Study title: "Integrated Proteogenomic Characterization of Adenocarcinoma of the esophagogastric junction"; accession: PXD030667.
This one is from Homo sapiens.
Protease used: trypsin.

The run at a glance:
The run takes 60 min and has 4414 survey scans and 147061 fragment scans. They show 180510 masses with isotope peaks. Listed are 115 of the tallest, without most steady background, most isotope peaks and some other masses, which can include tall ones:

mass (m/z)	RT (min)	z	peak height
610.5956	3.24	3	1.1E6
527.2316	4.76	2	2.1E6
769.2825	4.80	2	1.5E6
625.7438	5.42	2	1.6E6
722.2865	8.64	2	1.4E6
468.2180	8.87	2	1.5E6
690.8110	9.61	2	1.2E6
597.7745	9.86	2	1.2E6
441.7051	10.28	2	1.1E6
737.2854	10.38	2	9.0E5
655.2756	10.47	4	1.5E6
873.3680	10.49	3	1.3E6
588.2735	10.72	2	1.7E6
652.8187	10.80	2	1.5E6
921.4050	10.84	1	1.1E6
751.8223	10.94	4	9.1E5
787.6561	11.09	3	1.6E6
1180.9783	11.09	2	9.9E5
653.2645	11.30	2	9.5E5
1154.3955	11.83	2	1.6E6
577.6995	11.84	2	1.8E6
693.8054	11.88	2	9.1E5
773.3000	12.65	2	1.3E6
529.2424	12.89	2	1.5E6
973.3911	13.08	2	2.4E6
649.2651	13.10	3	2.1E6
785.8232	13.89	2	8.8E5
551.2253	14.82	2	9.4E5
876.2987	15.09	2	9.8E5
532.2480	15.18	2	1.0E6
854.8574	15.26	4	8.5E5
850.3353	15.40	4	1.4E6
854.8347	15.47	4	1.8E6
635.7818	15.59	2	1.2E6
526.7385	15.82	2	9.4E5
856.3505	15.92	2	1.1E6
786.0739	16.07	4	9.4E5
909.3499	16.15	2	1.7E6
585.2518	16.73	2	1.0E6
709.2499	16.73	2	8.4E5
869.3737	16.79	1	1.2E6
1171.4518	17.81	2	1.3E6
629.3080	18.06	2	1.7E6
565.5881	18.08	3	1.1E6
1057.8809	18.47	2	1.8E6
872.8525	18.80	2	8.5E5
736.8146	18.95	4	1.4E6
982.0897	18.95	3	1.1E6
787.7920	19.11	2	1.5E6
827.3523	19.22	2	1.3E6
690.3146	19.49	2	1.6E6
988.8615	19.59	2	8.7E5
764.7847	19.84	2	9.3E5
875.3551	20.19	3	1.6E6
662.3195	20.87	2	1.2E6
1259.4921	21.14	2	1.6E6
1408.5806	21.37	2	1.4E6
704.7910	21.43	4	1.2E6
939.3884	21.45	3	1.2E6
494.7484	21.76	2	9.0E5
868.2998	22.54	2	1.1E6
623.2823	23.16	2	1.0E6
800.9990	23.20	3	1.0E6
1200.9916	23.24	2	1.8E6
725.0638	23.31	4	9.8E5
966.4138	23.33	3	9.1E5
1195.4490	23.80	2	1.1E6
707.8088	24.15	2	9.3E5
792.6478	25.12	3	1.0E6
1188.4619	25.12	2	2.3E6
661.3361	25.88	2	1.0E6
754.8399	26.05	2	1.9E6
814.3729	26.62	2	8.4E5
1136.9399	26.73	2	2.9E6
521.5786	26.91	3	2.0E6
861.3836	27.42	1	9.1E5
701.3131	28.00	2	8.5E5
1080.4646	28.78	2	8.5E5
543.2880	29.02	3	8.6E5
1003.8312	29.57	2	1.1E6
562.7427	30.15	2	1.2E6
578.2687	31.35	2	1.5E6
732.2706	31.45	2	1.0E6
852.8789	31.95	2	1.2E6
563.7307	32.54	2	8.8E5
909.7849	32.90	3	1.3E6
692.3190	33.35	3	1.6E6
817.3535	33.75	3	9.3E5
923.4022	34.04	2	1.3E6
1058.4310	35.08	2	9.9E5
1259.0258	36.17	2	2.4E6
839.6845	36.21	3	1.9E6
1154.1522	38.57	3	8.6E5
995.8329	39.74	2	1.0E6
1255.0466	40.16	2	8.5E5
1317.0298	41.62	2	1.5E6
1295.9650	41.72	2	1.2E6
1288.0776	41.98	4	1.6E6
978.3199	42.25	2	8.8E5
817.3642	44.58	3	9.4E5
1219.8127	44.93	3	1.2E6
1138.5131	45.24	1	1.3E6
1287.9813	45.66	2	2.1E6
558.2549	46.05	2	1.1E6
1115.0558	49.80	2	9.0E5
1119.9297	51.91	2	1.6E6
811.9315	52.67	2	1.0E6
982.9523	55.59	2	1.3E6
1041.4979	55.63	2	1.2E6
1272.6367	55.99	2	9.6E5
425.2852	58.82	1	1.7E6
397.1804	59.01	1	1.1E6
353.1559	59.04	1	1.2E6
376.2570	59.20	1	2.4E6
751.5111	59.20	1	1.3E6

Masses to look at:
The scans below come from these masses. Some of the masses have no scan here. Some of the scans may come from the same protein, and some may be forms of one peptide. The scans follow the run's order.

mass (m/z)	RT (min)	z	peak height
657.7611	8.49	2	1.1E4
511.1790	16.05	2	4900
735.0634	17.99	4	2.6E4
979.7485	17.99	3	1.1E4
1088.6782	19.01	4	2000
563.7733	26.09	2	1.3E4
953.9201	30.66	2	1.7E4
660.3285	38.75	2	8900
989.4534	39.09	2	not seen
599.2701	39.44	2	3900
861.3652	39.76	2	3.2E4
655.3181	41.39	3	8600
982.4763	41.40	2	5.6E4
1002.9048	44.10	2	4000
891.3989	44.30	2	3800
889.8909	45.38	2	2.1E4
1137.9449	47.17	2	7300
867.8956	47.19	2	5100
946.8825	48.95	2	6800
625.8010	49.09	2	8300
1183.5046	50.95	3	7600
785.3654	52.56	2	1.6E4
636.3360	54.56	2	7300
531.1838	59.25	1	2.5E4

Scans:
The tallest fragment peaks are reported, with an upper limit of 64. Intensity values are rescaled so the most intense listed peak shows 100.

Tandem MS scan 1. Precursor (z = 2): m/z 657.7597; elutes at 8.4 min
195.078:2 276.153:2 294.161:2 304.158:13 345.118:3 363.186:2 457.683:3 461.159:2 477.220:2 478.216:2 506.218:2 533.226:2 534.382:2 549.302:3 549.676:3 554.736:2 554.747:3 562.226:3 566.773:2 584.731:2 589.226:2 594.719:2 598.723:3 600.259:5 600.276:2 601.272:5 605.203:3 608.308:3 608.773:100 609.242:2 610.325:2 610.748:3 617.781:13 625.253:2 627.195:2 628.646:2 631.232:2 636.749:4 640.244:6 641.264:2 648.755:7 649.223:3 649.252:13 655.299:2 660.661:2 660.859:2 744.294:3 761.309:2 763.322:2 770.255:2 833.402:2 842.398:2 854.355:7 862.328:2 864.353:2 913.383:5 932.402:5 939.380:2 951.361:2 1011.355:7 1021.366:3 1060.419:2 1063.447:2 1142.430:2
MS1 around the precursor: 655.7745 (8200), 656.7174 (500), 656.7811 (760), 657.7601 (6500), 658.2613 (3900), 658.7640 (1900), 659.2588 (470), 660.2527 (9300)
Assigned peaks:
y2 +ER: 304.16
y4 +SD: 506.22
y7 +NSF: 854.36
y9++ +RS[Phospho]: 589.23
b2 +HR: 294.16
b3 +S[Phospho]: 461.16
b8: 1011.36
b2-H2O: 276.15
b3-H3PO4: 363.19
b4-H3PO4: 477.22
b8-H3PO4: 913.38
precursor-H3PO4++: 608.77
precursor-H2O++: 648.76
precursor-NH3++: 649.25
Peptide: HRS[Phospho]NSFSDER
Conf.: confident

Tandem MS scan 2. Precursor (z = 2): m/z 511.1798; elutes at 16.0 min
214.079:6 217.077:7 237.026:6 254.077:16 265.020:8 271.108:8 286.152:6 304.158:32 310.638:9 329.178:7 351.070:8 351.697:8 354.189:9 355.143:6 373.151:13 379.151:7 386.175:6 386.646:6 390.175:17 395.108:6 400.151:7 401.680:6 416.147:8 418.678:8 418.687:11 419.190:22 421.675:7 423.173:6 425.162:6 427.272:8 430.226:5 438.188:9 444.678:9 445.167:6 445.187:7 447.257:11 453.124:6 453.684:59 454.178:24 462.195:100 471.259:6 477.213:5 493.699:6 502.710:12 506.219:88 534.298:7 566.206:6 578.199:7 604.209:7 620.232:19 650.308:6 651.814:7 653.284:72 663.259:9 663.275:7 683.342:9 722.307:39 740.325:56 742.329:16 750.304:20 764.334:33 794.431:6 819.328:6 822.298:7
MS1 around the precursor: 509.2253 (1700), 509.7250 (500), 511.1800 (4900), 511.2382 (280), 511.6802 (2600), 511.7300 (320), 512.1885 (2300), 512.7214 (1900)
Assigned peaks:
y2 +ER: 304.16
y3 +D: 419.19
y4 +S: 506.22
y5 +F: 653.28
y6 +S: 740.33
y2-H2O: 286.15
y6-H2O: 722.31
y7-H2O++: 418.68
b2-NH3: 265.02
b3-H3PO4: 271.11
b3-H2O: 351.07
b6-H3PO4: 620.23
precursor-H3PO4++: 462.20
Peptide: S[Phospho]NSFSDER
Conf.: fairly confident

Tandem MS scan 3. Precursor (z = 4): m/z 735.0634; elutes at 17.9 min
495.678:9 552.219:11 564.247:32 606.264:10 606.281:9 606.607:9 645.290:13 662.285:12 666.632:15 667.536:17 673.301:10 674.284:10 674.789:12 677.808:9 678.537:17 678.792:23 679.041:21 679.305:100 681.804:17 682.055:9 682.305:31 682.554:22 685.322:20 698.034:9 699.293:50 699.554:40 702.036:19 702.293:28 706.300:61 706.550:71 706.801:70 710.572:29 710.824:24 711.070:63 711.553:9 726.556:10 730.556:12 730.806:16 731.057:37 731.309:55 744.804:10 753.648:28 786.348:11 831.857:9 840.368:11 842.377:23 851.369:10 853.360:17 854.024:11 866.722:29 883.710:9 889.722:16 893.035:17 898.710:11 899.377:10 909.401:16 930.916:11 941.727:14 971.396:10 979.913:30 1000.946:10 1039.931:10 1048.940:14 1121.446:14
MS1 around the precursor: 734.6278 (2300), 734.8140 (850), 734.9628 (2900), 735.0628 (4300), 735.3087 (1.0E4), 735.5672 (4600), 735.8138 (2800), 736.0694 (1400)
Assigned peaks:
y6: 679.31
y7 +Y: 842.38
y15++: 840.37
y16+++ +H: 606.26
b9: 1121.45
b12++ +HET: 744.80
b17++: 979.91
b18+++ +H: 699.29
b19+++ +Y: 753.65
b23+++: 898.71
y5-H2O: 564.25
y6-NH3: 662.29
y15-NH3++: 831.86
b8-H2O++: 495.68
b9-H2O++: 552.22
b11-H3PO4++: 645.29
b17-H3PO4++: 930.92
b17-NH3++: 971.40
b18-NH3++: 1039.93
precursor-H3PO4++++: 710.57
precursor-H2O++++: 730.56
precursor-NH3++++: 730.81
precursor-H3PO4++++ M+1: 710.82
precursor-H3PO4++++ M+2: 711.07
precursor-NH3++++ M+1: 731.06
precursor-NH3++++ M+2: 731.31
Peptide: KEEDS[Phospho]HTTLHETPTTGNHYPSNHQP
Conf.: tentative
Not ruled out: KEEDSHT[Phospho]TLHETPTTGNHYPSNHQP, doubtful; KEEDSHTT[Phospho]LHETPTTGNHYPSNHQP, doubtful
The doubt is over which residue is modified.

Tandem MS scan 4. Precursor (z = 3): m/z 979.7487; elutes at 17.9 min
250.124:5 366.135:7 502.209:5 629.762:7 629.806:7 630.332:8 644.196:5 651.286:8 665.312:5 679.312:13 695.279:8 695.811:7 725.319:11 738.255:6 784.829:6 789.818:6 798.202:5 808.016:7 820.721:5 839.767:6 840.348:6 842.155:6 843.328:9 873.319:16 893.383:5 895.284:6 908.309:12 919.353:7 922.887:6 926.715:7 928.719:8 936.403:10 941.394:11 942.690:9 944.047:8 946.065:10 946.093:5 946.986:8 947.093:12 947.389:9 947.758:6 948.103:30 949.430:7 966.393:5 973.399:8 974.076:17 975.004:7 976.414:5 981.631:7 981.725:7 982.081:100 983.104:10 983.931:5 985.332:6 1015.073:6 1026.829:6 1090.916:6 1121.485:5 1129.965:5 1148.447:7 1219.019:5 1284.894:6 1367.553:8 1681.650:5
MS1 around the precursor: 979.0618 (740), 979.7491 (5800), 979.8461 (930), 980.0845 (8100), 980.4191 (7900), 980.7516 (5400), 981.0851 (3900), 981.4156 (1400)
Assigned peaks:
y6: 679.31
y13++: 725.32
b4: 502.21
b10++: 629.76
b16++: 922.89
b19++ +NHY: 1129.97
b12-H3PO4++: 695.81
b13-NH3++: 784.83
precursor-H3PO4+++: 947.09
precursor-NH3+++: 974.08
Peptide: KEEDS[Phospho]HTTLHETPTTGNHYPSNHQP
Conf.: doubtful
Not ruled out: KEEDSHTTLHET[Phospho]PTTGNHYPSNHQP, doubtful; KEEDSHT[Phospho]TLHETPTTGNHYPSNHQP, doubtful; KEEDSHTT[Phospho]LHETPTTGNHYPSNHQP, doubtful
The doubt is over which residue is modified.

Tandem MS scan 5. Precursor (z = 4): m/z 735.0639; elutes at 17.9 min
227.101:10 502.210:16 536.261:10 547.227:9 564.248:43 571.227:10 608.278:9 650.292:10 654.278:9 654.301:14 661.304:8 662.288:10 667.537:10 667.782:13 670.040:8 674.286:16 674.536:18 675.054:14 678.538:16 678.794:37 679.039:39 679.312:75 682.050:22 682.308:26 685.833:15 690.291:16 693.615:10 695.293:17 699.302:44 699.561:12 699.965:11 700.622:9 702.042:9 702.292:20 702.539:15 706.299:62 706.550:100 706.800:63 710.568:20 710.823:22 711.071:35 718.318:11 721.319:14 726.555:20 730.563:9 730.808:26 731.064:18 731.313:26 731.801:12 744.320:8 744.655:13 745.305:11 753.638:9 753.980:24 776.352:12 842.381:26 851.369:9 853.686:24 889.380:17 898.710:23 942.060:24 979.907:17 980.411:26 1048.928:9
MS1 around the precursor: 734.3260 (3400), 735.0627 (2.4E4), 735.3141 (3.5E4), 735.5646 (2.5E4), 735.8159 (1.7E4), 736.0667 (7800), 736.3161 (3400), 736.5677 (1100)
Assigned peaks:
y6: 679.31
y7 +Y: 842.38
b4: 502.21
b17++: 979.91
b18+++ +H: 699.30
b19+++ +Y: 753.64
b23+++: 898.71
y2-NH3: 227.10
y5-H2O: 564.25
y6-H2O: 661.30
y6-NH3: 662.29
b5-H3PO4: 571.23
precursor-H3PO4++++: 710.57
precursor-H2O++++: 730.56
precursor-NH3++++: 730.81
PTTGNH internal: 608.28
precursor-H3PO4++++ M+1: 710.82
precursor-H3PO4++++ M+2: 711.07
precursor-NH3++++ M+1: 731.06
precursor-NH3++++ M+2: 731.31
b17++ M+1: 980.41
Peptide: KEEDS[Phospho]HTTLHETPTTGNHYPSNHQP
Conf.: doubtful
Not ruled out: KEEDSHTTLHET[Phospho]PTTGNHYPSNHQP, doubtful; KEEDSHTTLHETPT[Phospho]TGNHYPSNHQP, doubtful; KEEDSHTTLHETPTT[Phospho]GNHYPSNHQP, doubtful
The doubt is over which residue is modified.

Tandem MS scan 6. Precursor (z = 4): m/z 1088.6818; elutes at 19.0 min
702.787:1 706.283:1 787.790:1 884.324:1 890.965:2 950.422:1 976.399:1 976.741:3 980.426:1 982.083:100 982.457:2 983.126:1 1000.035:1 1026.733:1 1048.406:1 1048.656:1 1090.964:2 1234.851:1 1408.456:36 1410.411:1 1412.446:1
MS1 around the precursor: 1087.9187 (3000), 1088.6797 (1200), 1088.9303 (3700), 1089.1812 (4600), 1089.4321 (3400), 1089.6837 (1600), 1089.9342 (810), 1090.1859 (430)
Assigned peaks: none made
Peptide: no reliable match

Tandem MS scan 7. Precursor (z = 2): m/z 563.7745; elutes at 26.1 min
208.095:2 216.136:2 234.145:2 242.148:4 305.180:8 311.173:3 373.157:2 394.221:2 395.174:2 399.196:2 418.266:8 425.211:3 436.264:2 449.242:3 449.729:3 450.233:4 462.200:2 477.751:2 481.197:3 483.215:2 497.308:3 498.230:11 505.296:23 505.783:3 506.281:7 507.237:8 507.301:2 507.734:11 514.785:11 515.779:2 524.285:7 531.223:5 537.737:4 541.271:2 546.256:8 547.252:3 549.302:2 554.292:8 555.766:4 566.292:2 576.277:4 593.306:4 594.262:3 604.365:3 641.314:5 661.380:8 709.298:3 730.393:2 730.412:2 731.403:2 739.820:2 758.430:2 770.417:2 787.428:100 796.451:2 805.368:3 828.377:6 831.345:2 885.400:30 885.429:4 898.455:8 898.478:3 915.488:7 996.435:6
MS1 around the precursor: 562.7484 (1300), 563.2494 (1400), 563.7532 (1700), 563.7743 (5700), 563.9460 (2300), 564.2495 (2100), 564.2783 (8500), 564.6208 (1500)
Assigned peaks:
y2 +SK: 234.15
y3 +A: 305.18
y4 +L: 418.27
y5 +S: 505.30
y6 +V: 604.37
y7 +G: 661.38
y8 +S[Phospho]: 828.38
y9 +G: 885.40
y10++ +Q: 507.24
b2 +LQ: 242.15
b7: 709.30
y2-H2O: 216.14
y8-H3PO4: 730.41
y9-H3PO4: 787.43
y9-H3PO4++: 394.22
y10-H3PO4: 915.49
y10-NH3: 996.44
y10-H2O++: 498.23
b5-H3PO4: 425.21
b6-H3PO4: 524.29
precursor-H3PO4++: 514.79
Peptide: LQGS[Phospho]GVSLASK
Conf.: confident

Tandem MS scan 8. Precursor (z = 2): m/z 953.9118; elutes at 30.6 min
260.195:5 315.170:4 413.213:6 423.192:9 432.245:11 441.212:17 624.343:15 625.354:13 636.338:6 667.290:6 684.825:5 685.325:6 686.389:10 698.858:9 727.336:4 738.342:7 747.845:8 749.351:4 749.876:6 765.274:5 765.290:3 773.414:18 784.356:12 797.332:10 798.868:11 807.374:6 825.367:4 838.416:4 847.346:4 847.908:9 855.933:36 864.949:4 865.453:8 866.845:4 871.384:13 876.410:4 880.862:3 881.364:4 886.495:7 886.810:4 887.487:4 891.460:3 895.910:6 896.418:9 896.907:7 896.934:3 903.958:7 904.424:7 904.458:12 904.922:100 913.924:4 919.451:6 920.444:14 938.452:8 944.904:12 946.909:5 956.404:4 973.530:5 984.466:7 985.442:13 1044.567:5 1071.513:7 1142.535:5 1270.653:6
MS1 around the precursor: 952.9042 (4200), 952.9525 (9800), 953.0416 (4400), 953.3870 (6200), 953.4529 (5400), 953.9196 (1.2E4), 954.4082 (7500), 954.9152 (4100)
Assigned peaks:
y2 +LK: 260.20
y4 +GD: 432.25
y6 +S[Phospho]K: 727.34
y7 +G: 784.36
y8 +S: 871.38
y9 +I: 984.47
y10 +S: 1071.51
y11 +A: 1142.54
y13++ +PE: 684.83
y16++ +TGS[Phospho]: 847.35
y17++ +V: 896.91
b4: 315.17
b8: 765.27
b18++: 880.86
y7-H3PO4: 686.39
y8-H3PO4: 773.41
y9-H3PO4: 886.50
y10-H3PO4: 973.53
y11-H3PO4: 1044.57
y13-H3PO4: 1270.65
y15-H3PO4++: 747.85
y17-H3PO4++: 847.91
y18-H3PO4++: 876.41
b6-H3PO4: 441.21
b9-H3PO4: 738.34
b10-H3PO4: 825.37
b11-H3PO4: 938.45
precursor-H3PO4++: 904.92
precursor-H2O++: 944.90
y13++ M+1: 685.33
b18++ M+1: 881.36
Peptide: GGVTGS[Phospho]PEASISGS[Phospho]KGDLK
Conf.: fairly confident

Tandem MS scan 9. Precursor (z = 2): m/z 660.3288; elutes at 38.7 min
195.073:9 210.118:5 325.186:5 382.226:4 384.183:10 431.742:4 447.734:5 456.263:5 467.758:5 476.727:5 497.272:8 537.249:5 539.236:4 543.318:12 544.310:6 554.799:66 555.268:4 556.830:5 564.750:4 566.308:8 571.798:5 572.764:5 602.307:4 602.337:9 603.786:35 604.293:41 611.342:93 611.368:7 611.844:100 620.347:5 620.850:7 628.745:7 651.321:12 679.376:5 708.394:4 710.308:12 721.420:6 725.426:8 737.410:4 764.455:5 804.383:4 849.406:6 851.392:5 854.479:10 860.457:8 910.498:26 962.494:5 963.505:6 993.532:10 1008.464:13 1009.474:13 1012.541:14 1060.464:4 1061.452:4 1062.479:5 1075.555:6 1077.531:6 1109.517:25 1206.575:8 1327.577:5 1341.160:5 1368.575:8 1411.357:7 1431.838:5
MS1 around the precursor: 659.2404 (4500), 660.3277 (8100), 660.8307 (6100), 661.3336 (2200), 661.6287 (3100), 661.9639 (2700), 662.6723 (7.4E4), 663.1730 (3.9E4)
Assigned peaks:
y5: 543.32
y6 +S[Phospho]: 710.31
y9 +GQI: 1008.46
y10 +T: 1109.52
y10++: 555.27
y11 +P: 1206.58
y11++: 603.79
b5: 497.27
b10: 1060.46
y7-H3PO4: 725.43
y9-H3PO4: 910.50
y11-H3PO4++: 554.80
b7-H3PO4: 679.38
b10-H3PO4: 962.49
b11-H3PO4: 1075.56
precursor-H3PO4++: 611.34
precursor-H2O++: 651.32
PTGQ internal: 384.18
y11++ M+1: 604.29
precursor-H3PO4++ M+1: 611.84
b10-H3PO4 M+1: 963.51
y9 M+1: 1009.47
Peptide: LPTGQIS[Phospho]GPEIK
Conf.: confident

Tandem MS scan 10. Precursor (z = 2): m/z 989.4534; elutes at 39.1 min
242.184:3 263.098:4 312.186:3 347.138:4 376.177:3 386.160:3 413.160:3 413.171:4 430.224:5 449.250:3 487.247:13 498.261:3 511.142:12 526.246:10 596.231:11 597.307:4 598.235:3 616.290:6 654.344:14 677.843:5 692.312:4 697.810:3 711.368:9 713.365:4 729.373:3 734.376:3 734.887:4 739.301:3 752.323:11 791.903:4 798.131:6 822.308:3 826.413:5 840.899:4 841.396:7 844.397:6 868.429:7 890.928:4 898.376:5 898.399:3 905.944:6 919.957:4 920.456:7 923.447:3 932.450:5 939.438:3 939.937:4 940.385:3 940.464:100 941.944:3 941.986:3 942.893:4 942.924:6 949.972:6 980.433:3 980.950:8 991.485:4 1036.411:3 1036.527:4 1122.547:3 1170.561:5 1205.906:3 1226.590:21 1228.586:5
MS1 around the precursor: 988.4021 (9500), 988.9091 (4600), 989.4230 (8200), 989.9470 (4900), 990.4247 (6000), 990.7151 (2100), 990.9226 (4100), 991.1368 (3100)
Assigned peaks:
y4: 430.22
y5 +G: 487.25
y6 +E: 616.29
y7 +I: 729.37
y8 +D: 844.40
y12: 1226.59
y13++ +K: 677.84
y14++ +L: 734.38
y15++ +D: 791.90
y17++ +ES[Phospho]: 939.94
b4: 511.14
b6 +LK: 752.32
y16-H3PO4++: 826.41
y17-H3PO4++: 890.93
b4-H3PO4: 413.17
b5-H3PO4: 526.25
b6-H3PO4: 654.34
b7-H3PO4: 711.37
b10-H3PO4: 1036.53
precursor-H3PO4++: 940.46
precursor-H2O++: 980.43
precursor-NH3++: 980.95
LK internal: 242.18
Peptide: VES[Phospho]DLKGPEVDIEGPEGK
Conf.: confident

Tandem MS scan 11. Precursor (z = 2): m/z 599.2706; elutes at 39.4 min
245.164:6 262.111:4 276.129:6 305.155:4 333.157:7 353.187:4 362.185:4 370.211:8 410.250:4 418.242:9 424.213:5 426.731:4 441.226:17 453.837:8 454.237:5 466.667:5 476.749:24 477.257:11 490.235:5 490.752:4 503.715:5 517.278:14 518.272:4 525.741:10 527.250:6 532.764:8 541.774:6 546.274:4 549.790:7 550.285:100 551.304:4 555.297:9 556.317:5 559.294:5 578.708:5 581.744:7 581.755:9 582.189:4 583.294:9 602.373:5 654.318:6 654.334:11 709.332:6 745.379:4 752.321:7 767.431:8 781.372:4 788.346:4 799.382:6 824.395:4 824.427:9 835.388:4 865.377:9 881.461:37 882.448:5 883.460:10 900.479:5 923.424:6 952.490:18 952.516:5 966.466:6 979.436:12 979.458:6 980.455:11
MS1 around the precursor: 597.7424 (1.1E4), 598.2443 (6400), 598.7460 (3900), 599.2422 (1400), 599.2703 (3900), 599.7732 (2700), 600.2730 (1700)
Assigned peaks:
y6: 752.32
y9 +GGL: 979.44
y10++ +A: 525.74
b3 +FAG: 276.13
b4 +G: 333.16
b6 +LH: 583.29
y4-H3PO4: 370.21
y5-H3PO4: 517.28
y6-H3PO4: 654.33
y7-H3PO4: 767.43
y8-H3PO4: 824.43
y9-H3PO4: 881.46
y9-H3PO4++: 441.23
y10-H3PO4: 952.49
y10-H3PO4++: 476.75
b8-H3PO4: 799.38
precursor-H3PO4++: 550.29
Peptide: FAGGLHFS[Phospho]GPK
Conf.: confident

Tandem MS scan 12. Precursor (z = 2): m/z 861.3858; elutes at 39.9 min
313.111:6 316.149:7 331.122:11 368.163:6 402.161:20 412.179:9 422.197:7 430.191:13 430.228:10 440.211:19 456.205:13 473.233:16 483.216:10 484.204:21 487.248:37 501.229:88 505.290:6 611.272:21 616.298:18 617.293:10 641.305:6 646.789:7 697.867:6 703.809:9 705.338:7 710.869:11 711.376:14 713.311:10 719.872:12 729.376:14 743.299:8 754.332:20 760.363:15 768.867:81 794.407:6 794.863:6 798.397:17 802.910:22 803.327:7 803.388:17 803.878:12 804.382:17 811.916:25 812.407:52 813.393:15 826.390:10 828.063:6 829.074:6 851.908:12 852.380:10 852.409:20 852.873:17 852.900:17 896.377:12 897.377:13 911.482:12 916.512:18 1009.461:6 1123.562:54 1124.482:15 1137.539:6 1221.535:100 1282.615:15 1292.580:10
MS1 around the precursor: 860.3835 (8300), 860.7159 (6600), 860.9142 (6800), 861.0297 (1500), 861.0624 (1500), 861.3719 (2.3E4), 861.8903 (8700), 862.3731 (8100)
Assigned peaks:
y4: 430.23
y5 +G: 487.25
y6 +E: 616.30
y7 +L: 729.38
y8 +S[Phospho]: 896.38
y9 +L: 1009.46
y10 +D: 1124.48
y11 +P: 1221.54
y11++: 611.27
y12 +A: 1292.58
y12++: 646.79
y13++ +N: 703.81
y14++ +T: 754.33
b3 +VDT: 316.15
b4 +N: 430.19
b5 +A: 501.23
b7 +PD: 713.31
b8 +L: 826.39
y8-H3PO4: 798.40
y9-H3PO4: 911.48
y11-H3PO4: 1123.56
y15-NH3++: 803.33
b4-H2O: 412.18
b5-H2O: 483.22
b5-NH3: 484.20
b11-H3PO4: 1137.54
a5: 473.23
precursor-H2O++: 852.38
precursor-NH3++: 852.87
DTN-H2O internal: 313.11
DTN internal: 331.12
DTNA internal: 402.16
y8 M+1: 897.38
Peptide: VDTNAPDLS[Phospho]LEGPEGK
Conf.: confident

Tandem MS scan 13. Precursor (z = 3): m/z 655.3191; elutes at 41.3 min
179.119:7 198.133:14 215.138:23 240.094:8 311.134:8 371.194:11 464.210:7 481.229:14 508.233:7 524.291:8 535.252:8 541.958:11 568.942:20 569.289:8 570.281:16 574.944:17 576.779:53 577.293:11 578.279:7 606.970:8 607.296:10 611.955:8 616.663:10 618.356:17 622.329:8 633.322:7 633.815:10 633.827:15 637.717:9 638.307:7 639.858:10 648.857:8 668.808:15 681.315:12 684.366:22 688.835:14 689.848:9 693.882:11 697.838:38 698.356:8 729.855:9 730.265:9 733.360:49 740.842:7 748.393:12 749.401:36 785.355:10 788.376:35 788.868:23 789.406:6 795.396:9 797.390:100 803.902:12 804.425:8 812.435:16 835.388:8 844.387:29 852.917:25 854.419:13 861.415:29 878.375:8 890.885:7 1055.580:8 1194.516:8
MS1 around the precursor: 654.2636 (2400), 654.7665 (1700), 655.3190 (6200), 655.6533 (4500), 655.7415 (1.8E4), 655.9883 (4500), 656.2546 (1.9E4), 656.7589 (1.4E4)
Assigned peaks:
y6: 618.36
y7 +S[Phospho]: 785.36
y10++ +PNR: 576.78
y11++ +L: 633.32
y12++ +E: 697.84
y13++ +A: 733.36
y14++ +Q: 797.39
y15++ +Q: 861.42
b3 +ELQ: 371.19
b5 +QA: 570.28
y12-H3PO4++: 648.86
y12-H2O++: 688.84
y13-H3PO4++: 684.37
y14-H3PO4++: 748.39
y14-H2O++: 788.38
y14-NH3++: 788.87
y15-H3PO4++: 812.44
y15-NH3++: 852.92
b4-H2O: 481.23
b6-H2O: 681.32
b7-NH3: 795.40
b15-H3PO4++: 803.90
a2: 215.14
Peptide: ELQQAELPNRS[Phospho]PGFGIK
Conf.: confident

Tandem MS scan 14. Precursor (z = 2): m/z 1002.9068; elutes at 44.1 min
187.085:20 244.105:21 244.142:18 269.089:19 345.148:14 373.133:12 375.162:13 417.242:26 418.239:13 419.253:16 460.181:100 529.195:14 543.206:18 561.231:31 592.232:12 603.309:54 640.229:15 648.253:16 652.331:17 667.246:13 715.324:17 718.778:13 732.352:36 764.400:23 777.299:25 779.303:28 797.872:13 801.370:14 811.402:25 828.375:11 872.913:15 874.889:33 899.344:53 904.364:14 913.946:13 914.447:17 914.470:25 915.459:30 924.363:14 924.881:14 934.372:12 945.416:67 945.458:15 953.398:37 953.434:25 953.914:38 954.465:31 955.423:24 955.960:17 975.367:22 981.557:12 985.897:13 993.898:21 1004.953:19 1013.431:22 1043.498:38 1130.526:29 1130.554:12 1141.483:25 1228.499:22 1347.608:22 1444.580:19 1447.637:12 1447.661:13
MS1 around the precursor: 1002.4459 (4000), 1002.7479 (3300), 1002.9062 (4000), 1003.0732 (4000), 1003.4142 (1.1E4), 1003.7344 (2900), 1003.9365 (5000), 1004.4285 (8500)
Assigned peaks:
y3 +LER: 417.24
y5 +GE: 603.31
y6 +E: 732.35
y7 +S[Phospho]: 899.34
y9 +EL: 1141.48
y10 +S: 1228.50
y12 +SE: 1444.58
b4: 460.18
b5 +T: 561.23
b6 +S: 648.25
b7 +E: 777.30
y6-NH3: 715.32
y7-H3PO4: 801.37
y8-H3PO4: 914.45
y9-H3PO4: 1043.50
y10-H3PO4: 1130.53
y13-H3PO4: 1447.66
y15-H3PO4++: 874.89
b9-H2O: 975.37
precursor-H3PO4++: 953.91
precursor-H2O++: 993.90
GW internal: 244.11
Peptide: TGWDTSESELS[Phospho]EGELER
Conf.: confident

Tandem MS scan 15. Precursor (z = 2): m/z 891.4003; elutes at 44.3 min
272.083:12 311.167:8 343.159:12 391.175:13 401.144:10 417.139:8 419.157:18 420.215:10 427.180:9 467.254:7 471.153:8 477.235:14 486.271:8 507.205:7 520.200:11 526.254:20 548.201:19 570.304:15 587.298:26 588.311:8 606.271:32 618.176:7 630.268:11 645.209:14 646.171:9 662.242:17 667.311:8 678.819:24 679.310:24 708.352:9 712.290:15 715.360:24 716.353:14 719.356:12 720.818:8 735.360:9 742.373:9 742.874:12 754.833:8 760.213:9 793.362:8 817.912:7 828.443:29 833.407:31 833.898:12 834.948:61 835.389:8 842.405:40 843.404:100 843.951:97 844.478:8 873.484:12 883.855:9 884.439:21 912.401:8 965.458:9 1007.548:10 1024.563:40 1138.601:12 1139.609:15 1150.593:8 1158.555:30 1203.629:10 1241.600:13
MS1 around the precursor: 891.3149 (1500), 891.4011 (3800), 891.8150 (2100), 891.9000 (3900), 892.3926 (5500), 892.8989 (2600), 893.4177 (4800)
Assigned peaks:
y4: 420.22
y5 +G: 477.24
y6 +E: 606.27
y7 +I: 719.36
y8 +N: 833.41
y11 +PDI: 1158.56
y12-H3PO4: 1241.60
y13-H3PO4++: 678.82
y14-H3PO4++: 735.36
b5-H3PO4: 526.25
b9-H3PO4: 965.46
precursor-H3PO4++: 842.41
Peptide: VDIDT[Phospho]PDINIEGSEGK
Conf.: confident

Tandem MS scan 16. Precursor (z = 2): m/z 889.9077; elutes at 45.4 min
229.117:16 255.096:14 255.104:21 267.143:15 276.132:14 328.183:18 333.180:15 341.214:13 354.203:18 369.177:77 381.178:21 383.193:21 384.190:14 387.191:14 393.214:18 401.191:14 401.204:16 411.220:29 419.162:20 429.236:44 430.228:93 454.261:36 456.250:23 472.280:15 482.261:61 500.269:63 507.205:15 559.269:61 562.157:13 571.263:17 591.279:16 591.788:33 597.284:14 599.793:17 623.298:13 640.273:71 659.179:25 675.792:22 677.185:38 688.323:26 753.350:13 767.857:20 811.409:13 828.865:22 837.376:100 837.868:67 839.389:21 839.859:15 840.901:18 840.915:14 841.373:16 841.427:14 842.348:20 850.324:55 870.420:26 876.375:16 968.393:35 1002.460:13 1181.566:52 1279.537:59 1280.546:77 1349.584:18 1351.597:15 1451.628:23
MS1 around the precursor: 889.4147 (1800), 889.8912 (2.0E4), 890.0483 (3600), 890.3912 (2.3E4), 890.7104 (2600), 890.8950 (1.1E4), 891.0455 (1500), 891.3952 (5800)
Assigned peaks:
y3 +EGK: 333.18
y4 +P: 430.23
y5 +E: 559.27
y8 +S[Phospho]IE: 968.39
y11 +PDV: 1279.54
y11++: 640.27
y12++ +A: 675.79
y13 +T: 1451.63
b2 +ID: 229.12
b3 +V: 328.18
b4 +T: 429.24
b5 +A: 500.27
b8 +PDV: 811.41
b12: 1349.58
y8-H3PO4: 870.42
y11-H3PO4: 1181.57
y11-H3PO4++: 591.28
b4-H2O: 411.22
b5-H2O: 482.26
precursor-H3PO4++: 840.92
APDV internal: 383.19
y11 M+1: 1280.55
Peptide: IDVTAPDVS[Phospho]IEEPEGK
Conf.: confident

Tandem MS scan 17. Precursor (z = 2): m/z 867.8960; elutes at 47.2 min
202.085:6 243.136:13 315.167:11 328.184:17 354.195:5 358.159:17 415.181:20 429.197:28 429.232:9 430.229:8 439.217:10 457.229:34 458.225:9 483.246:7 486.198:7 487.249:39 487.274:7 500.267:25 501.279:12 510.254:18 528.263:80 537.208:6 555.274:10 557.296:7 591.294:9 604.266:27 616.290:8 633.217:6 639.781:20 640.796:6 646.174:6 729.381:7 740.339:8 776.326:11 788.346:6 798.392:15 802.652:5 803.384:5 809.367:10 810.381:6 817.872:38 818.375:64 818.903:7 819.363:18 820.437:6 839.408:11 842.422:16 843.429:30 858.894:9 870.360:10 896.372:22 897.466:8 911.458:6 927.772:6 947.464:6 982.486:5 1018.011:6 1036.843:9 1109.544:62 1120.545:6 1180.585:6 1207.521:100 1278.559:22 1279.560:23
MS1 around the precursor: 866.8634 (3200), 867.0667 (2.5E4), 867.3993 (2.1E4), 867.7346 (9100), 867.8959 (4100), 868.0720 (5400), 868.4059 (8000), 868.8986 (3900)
Assigned peaks:
y4: 430.23
y5 +G: 487.25
y6 +E: 616.29
y7 +L: 729.38
y8 +S[Phospho]: 896.37
y11 +PDV: 1207.52
y11++: 604.27
y12 +A: 1278.56
y12++: 639.78
b3 +VDI: 328.18
b4 +E: 457.23
b5 +A: 528.26
b7 +PD: 740.34
b8 +V: 839.41
y3-H2O: 315.17
y8-H3PO4: 798.39
y9-H3PO4: 897.47
y11-H3PO4: 1109.54
y11-H3PO4++: 555.27
y12-H3PO4: 1180.59
b4-H2O: 439.22
b5-H2O: 510.25
a4: 429.23
a5: 500.27
precursor-H3PO4++: 818.90
precursor-H2O++: 858.89
DIE internal: 358.16
DIEA internal: 429.20
y12 M+1: 1279.56
Peptide: VDIEAPDVS[Phospho]LEGPEGK
Conf.: confident

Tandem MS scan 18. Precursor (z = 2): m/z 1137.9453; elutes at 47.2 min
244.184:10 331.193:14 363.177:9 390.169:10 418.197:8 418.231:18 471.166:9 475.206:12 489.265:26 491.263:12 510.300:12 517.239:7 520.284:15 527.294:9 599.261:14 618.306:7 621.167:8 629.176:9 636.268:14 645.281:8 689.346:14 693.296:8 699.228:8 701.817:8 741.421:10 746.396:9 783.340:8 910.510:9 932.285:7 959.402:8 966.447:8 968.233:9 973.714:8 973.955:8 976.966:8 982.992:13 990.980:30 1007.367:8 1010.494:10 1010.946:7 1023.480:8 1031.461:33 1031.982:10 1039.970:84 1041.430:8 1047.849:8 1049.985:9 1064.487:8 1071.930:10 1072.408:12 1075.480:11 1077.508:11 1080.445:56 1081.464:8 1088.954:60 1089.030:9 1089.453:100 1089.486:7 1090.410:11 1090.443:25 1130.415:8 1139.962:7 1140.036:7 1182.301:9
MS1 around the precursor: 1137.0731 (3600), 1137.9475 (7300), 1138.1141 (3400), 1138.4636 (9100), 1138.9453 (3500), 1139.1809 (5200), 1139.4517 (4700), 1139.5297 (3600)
Assigned peaks:
y3 +SPK: 331.19
y4 +S: 418.23
y5 +A: 489.27
y6 +E: 618.31
y7 +A: 689.35
y11: 1075.48
b5: 621.17
b6-H3PO4: 636.27
b7-H3PO4: 693.30
b19-H2O++: 1007.37
precursor-H3PO4++: 1088.95
precursor-H3PO4++ M+1: 1089.45
Peptide: S[Phospho]S[Phospho]KASLGS[Phospho]LEGEAEAEASSPK
Conf.: tentative
Not ruled out: S[Phospho]SKAS[Phospho]LGS[Phospho]LEGEAEAEASSPK, doubtful
The doubt is over which residue is modified.

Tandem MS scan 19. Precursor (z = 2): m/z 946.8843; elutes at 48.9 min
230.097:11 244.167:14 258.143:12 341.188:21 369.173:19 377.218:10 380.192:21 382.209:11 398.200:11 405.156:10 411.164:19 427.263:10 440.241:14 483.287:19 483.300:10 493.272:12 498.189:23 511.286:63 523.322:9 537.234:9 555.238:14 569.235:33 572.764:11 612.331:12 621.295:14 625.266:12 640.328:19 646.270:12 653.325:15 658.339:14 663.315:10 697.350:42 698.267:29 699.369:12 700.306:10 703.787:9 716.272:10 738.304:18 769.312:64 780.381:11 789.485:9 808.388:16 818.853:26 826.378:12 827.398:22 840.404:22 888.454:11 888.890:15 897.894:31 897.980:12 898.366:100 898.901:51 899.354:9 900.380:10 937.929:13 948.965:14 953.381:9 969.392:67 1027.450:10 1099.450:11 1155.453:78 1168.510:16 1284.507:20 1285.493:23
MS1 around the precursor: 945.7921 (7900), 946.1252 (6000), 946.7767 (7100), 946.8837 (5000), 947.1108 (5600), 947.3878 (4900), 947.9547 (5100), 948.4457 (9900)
Assigned peaks:
y2 +PK: 244.17
y3 +S[Phospho]: 411.16
y4 +S: 498.19
y5 +A: 569.24
y6 +E: 698.27
y7 +A: 769.31
y8 +E: 898.37
y9 +A: 969.39
y11 +GE: 1155.45
y12 +E: 1284.51
b7: 738.30
y16-H3PO4++: 818.85
b5-H3PO4: 398.20
b6-H3PO4: 511.29
b7-H3PO4: 640.33
b8-H3PO4: 697.35
b9-H3PO4: 826.38
precursor-H3PO4++: 897.89
SLG internal: 258.14
Peptide: ASLGS[Phospho]LEGEAEAEASS[Phospho]PK
Conf.: fairly confident
Not ruled out: AS[Phospho]LGSLEGEAEAEASS[Phospho]PK, doubtful
The doubt is over which residue is modified.

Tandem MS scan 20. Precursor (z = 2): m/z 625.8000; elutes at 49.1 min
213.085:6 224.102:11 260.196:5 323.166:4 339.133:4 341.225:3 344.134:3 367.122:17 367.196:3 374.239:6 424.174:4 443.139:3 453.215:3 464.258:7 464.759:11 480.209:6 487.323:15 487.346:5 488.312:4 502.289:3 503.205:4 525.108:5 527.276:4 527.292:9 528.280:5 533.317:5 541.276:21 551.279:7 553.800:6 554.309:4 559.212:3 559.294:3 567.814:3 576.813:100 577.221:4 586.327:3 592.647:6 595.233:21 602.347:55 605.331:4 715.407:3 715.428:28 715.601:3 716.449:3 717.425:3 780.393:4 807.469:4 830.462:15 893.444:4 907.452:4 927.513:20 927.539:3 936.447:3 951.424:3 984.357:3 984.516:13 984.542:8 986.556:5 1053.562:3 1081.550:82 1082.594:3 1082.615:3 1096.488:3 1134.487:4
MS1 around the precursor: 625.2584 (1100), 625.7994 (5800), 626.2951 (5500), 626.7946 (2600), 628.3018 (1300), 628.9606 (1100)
Assigned peaks:
y2 +LK: 260.20
y3 +N: 374.24
y4 +L: 487.32
y5 +D: 602.35
y6 +L: 715.43
y7 +D: 830.46
y8 +P: 927.51
y8++: 464.26
y9 +G: 984.54
y10-H3PO4: 1053.56
y10-NH3: 1134.49
y10-H3PO4++: 527.28
b4-H3PO4: 323.17
b6-H3PO4: 551.28
b9-H3PO4: 893.44
precursor-H3PO4++: 576.81
PD internal: 213.09
Peptide: VS[Phospho]GPDLDLNLK
Conf.: confident

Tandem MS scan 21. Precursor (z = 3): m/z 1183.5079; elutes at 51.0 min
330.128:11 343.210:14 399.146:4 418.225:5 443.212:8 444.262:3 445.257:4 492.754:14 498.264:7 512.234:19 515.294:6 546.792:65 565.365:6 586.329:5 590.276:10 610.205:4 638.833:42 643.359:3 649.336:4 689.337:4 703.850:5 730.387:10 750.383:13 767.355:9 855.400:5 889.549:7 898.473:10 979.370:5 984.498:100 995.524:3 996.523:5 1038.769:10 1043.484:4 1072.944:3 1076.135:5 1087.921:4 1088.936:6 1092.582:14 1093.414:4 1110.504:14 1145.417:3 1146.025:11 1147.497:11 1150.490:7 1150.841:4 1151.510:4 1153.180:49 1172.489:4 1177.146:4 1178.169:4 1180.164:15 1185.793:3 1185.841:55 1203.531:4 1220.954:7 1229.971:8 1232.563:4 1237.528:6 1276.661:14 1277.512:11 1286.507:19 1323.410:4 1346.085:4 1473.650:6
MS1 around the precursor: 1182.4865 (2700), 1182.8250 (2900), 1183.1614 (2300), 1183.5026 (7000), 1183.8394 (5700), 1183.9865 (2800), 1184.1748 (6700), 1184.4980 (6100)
Assigned peaks:
y3 +PAR: 343.21
y4 +T: 444.26
y5 +A: 515.29
y6 +A: 586.33
y7 +G: 643.36
y8 +S: 730.39
y10 +PA: 898.47
y11 +P: 995.52
y11++: 498.26
y12 +P: 1092.58
y12++: 546.79
y14 +PS: 1276.66
y14++: 638.83
b5: 565.37
b8 +PQV: 889.55
b22++: 1277.51
b19-H3PO4++: 1087.92
precursor-H3PO4+++: 1150.84
Peptide: [Gln->pyro-Glu]-QVLLKPQVS[Phospho]EDDDDS[Phospho]DTDEPSPPPASGAATPAR
Conf.: tentative
Not ruled out: [Gln->pyro-Glu]-QVLLKPQVS[Phospho]EDDDDSDT[Phospho]DEPSPPPASGAATPAR, doubtful; [Gln->pyro-Glu]-QVLLKPQVSEDDDDS[Phospho]DT[Phospho]DEPSPPPASGAATPAR, doubtful
The doubt is over which residue is modified.

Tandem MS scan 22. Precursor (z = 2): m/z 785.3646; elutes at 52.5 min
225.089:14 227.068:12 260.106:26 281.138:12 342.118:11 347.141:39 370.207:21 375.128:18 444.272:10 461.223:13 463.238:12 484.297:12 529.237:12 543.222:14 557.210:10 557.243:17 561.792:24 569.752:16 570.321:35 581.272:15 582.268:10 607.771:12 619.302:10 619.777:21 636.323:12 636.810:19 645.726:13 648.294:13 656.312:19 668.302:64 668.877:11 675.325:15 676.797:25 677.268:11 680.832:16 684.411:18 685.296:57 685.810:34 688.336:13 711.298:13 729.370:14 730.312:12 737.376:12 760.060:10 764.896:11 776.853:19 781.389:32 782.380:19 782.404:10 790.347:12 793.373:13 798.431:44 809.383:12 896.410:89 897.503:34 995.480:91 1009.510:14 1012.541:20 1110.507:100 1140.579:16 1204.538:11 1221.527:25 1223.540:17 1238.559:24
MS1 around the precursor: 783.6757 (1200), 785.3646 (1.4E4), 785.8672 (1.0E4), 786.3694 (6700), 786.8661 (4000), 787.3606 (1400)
Assigned peaks:
y5: 581.27
y6 +S: 668.30
y7 +L: 781.39
y8 +D: 896.41
y9 +V: 995.48
y10 +D: 1110.51
y11 +Q: 1238.56
y11++: 619.78
y12++ +M: 685.30
y4-H3PO4: 370.21
y6-H3PO4: 570.32
y8-H3PO4: 798.43
y9-H3PO4: 897.50
y10-H3PO4: 1012.54
y11-H3PO4: 1140.58
y11-NH3: 1221.53
y12-H3PO4++: 636.32
y12-NH3++: 676.80
b5-H2O: 557.24
b6-H2O: 656.31
precursor-NH3++: 776.85
MQ internal: 260.11
Peptide: ISMQDVDLSLGS[Phospho]PK
Conf.: confident

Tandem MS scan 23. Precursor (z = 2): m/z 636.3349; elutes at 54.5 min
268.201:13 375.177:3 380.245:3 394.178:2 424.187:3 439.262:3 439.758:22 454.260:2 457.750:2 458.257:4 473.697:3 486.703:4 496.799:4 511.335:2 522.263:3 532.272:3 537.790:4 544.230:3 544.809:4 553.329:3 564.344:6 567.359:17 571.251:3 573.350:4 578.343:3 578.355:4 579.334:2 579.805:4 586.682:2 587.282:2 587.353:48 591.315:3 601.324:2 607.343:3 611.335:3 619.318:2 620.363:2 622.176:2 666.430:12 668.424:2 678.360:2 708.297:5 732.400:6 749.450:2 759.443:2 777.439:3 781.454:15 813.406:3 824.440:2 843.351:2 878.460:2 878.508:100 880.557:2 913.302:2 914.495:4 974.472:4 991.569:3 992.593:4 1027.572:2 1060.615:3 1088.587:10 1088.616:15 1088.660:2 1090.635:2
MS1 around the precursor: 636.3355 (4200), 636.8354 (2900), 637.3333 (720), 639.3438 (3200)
Assigned peaks:
y5: 567.36
y6 +V: 666.43
y7 +D: 781.45
y8 +P: 878.51
y8++: 439.76
y10++ +S[Phospho]I: 579.81
b3 +IS[Phospho]I: 394.18
y10-H3PO4: 1060.62
b6-H3PO4: 607.34
b8-H3PO4: 777.44
b9-H3PO4: 914.50
b9-H3PO4++: 457.75
precursor-H3PO4++: 587.35
PDVGLH internal: 619.32
Peptide: IS[Phospho]IPDVGLHLK
Conf.: confident

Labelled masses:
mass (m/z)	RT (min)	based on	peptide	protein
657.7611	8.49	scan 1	HRS[Phospho]NSFSDER	AHNAK
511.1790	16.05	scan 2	S[Phospho]NSFSDER	AHNAK
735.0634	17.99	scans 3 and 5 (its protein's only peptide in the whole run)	KEEDS[Phospho]HTTLHETPTTGNHYPSNHQP (site uncertain)	PLPP1 (rests on one peptide)
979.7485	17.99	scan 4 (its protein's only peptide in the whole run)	KEEDS[Phospho]HTTLHETPTTGNHYPSNHQP (only a guess)	PLPP1, if the peptide is right (rests on one peptide)
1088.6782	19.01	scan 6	unassigned	-
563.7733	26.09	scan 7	LQGS[Phospho]GVSLASK	AHNAK
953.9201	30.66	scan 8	GGVTGS[Phospho]PEASISGS[Phospho]KGDLK	AHNAK
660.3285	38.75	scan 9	LPTGQIS[Phospho]GPEIK	AHNAK
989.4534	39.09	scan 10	VES[Phospho]DLKGPEVDIEGPEGK	AHNAK
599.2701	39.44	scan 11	FAGGLHFS[Phospho]GPK	AHNAK
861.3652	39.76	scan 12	VDTNAPDLS[Phospho]LEGPEGK	AHNAK
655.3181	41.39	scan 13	ELQQAELPNRS[Phospho]PGFGIK	PRPF40B
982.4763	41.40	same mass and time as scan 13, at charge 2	ELQQAELPNRS[Phospho]PGFGIK	PRPF40B
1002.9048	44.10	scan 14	TGWDTSESELS[Phospho]EGELER	PRPF40B
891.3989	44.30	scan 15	VDIDT[Phospho]PDINIEGSEGK	AHNAK
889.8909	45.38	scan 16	IDVTAPDVS[Phospho]IEEPEGK	AHNAK
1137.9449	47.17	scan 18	S[Phospho]S[Phospho]KASLGS[Phospho]LEGEAEAEASSPK (site uncertain)	AHNAK
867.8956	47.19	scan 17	VDIEAPDVS[Phospho]LEGPEGK	AHNAK
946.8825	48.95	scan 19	ASLGS[Phospho]LEGEAEAEASS[Phospho]PK (site uncertain)	AHNAK
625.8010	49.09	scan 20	VS[Phospho]GPDLDLNLK	AHNAK
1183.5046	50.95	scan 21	[Gln->pyro-Glu]-QVLLKPQVS[Phospho]EDDDDS[Phospho]DTDEPSPPPASGAATPAR (site uncertain)	MLXIP
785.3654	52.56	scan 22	ISMQDVDLSLGS[Phospho]PK	AHNAK
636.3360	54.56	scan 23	IS[Phospho]IPDVGLHLK	AHNAK
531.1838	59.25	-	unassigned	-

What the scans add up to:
- Scans 1, 2, 7, 8, 9, 10, 11, 12, 15, 16, 17, 18, 19, 20, 22 and 23: 16 peptides of Neuroblast differentiation-associated protein AHNAK (AHNAK, Q09666). These scans cover residues 500-513, 785-800, 1034-1049, 1162-1177, 1451-1461, 3712-3727, 4484-4501, 5297-5307, 5513-5524, 5613-5623, 5726-5765, 5778-5787 and 5848-5858 of its 5890 residues.
- Scans 13 and 14: 2 peptides of Pre-mRNA-processing factor 40 homolog B (PRPF40B, Q6NWY9). These scans cover residues 822-838 and 842-858 of its 871 residues.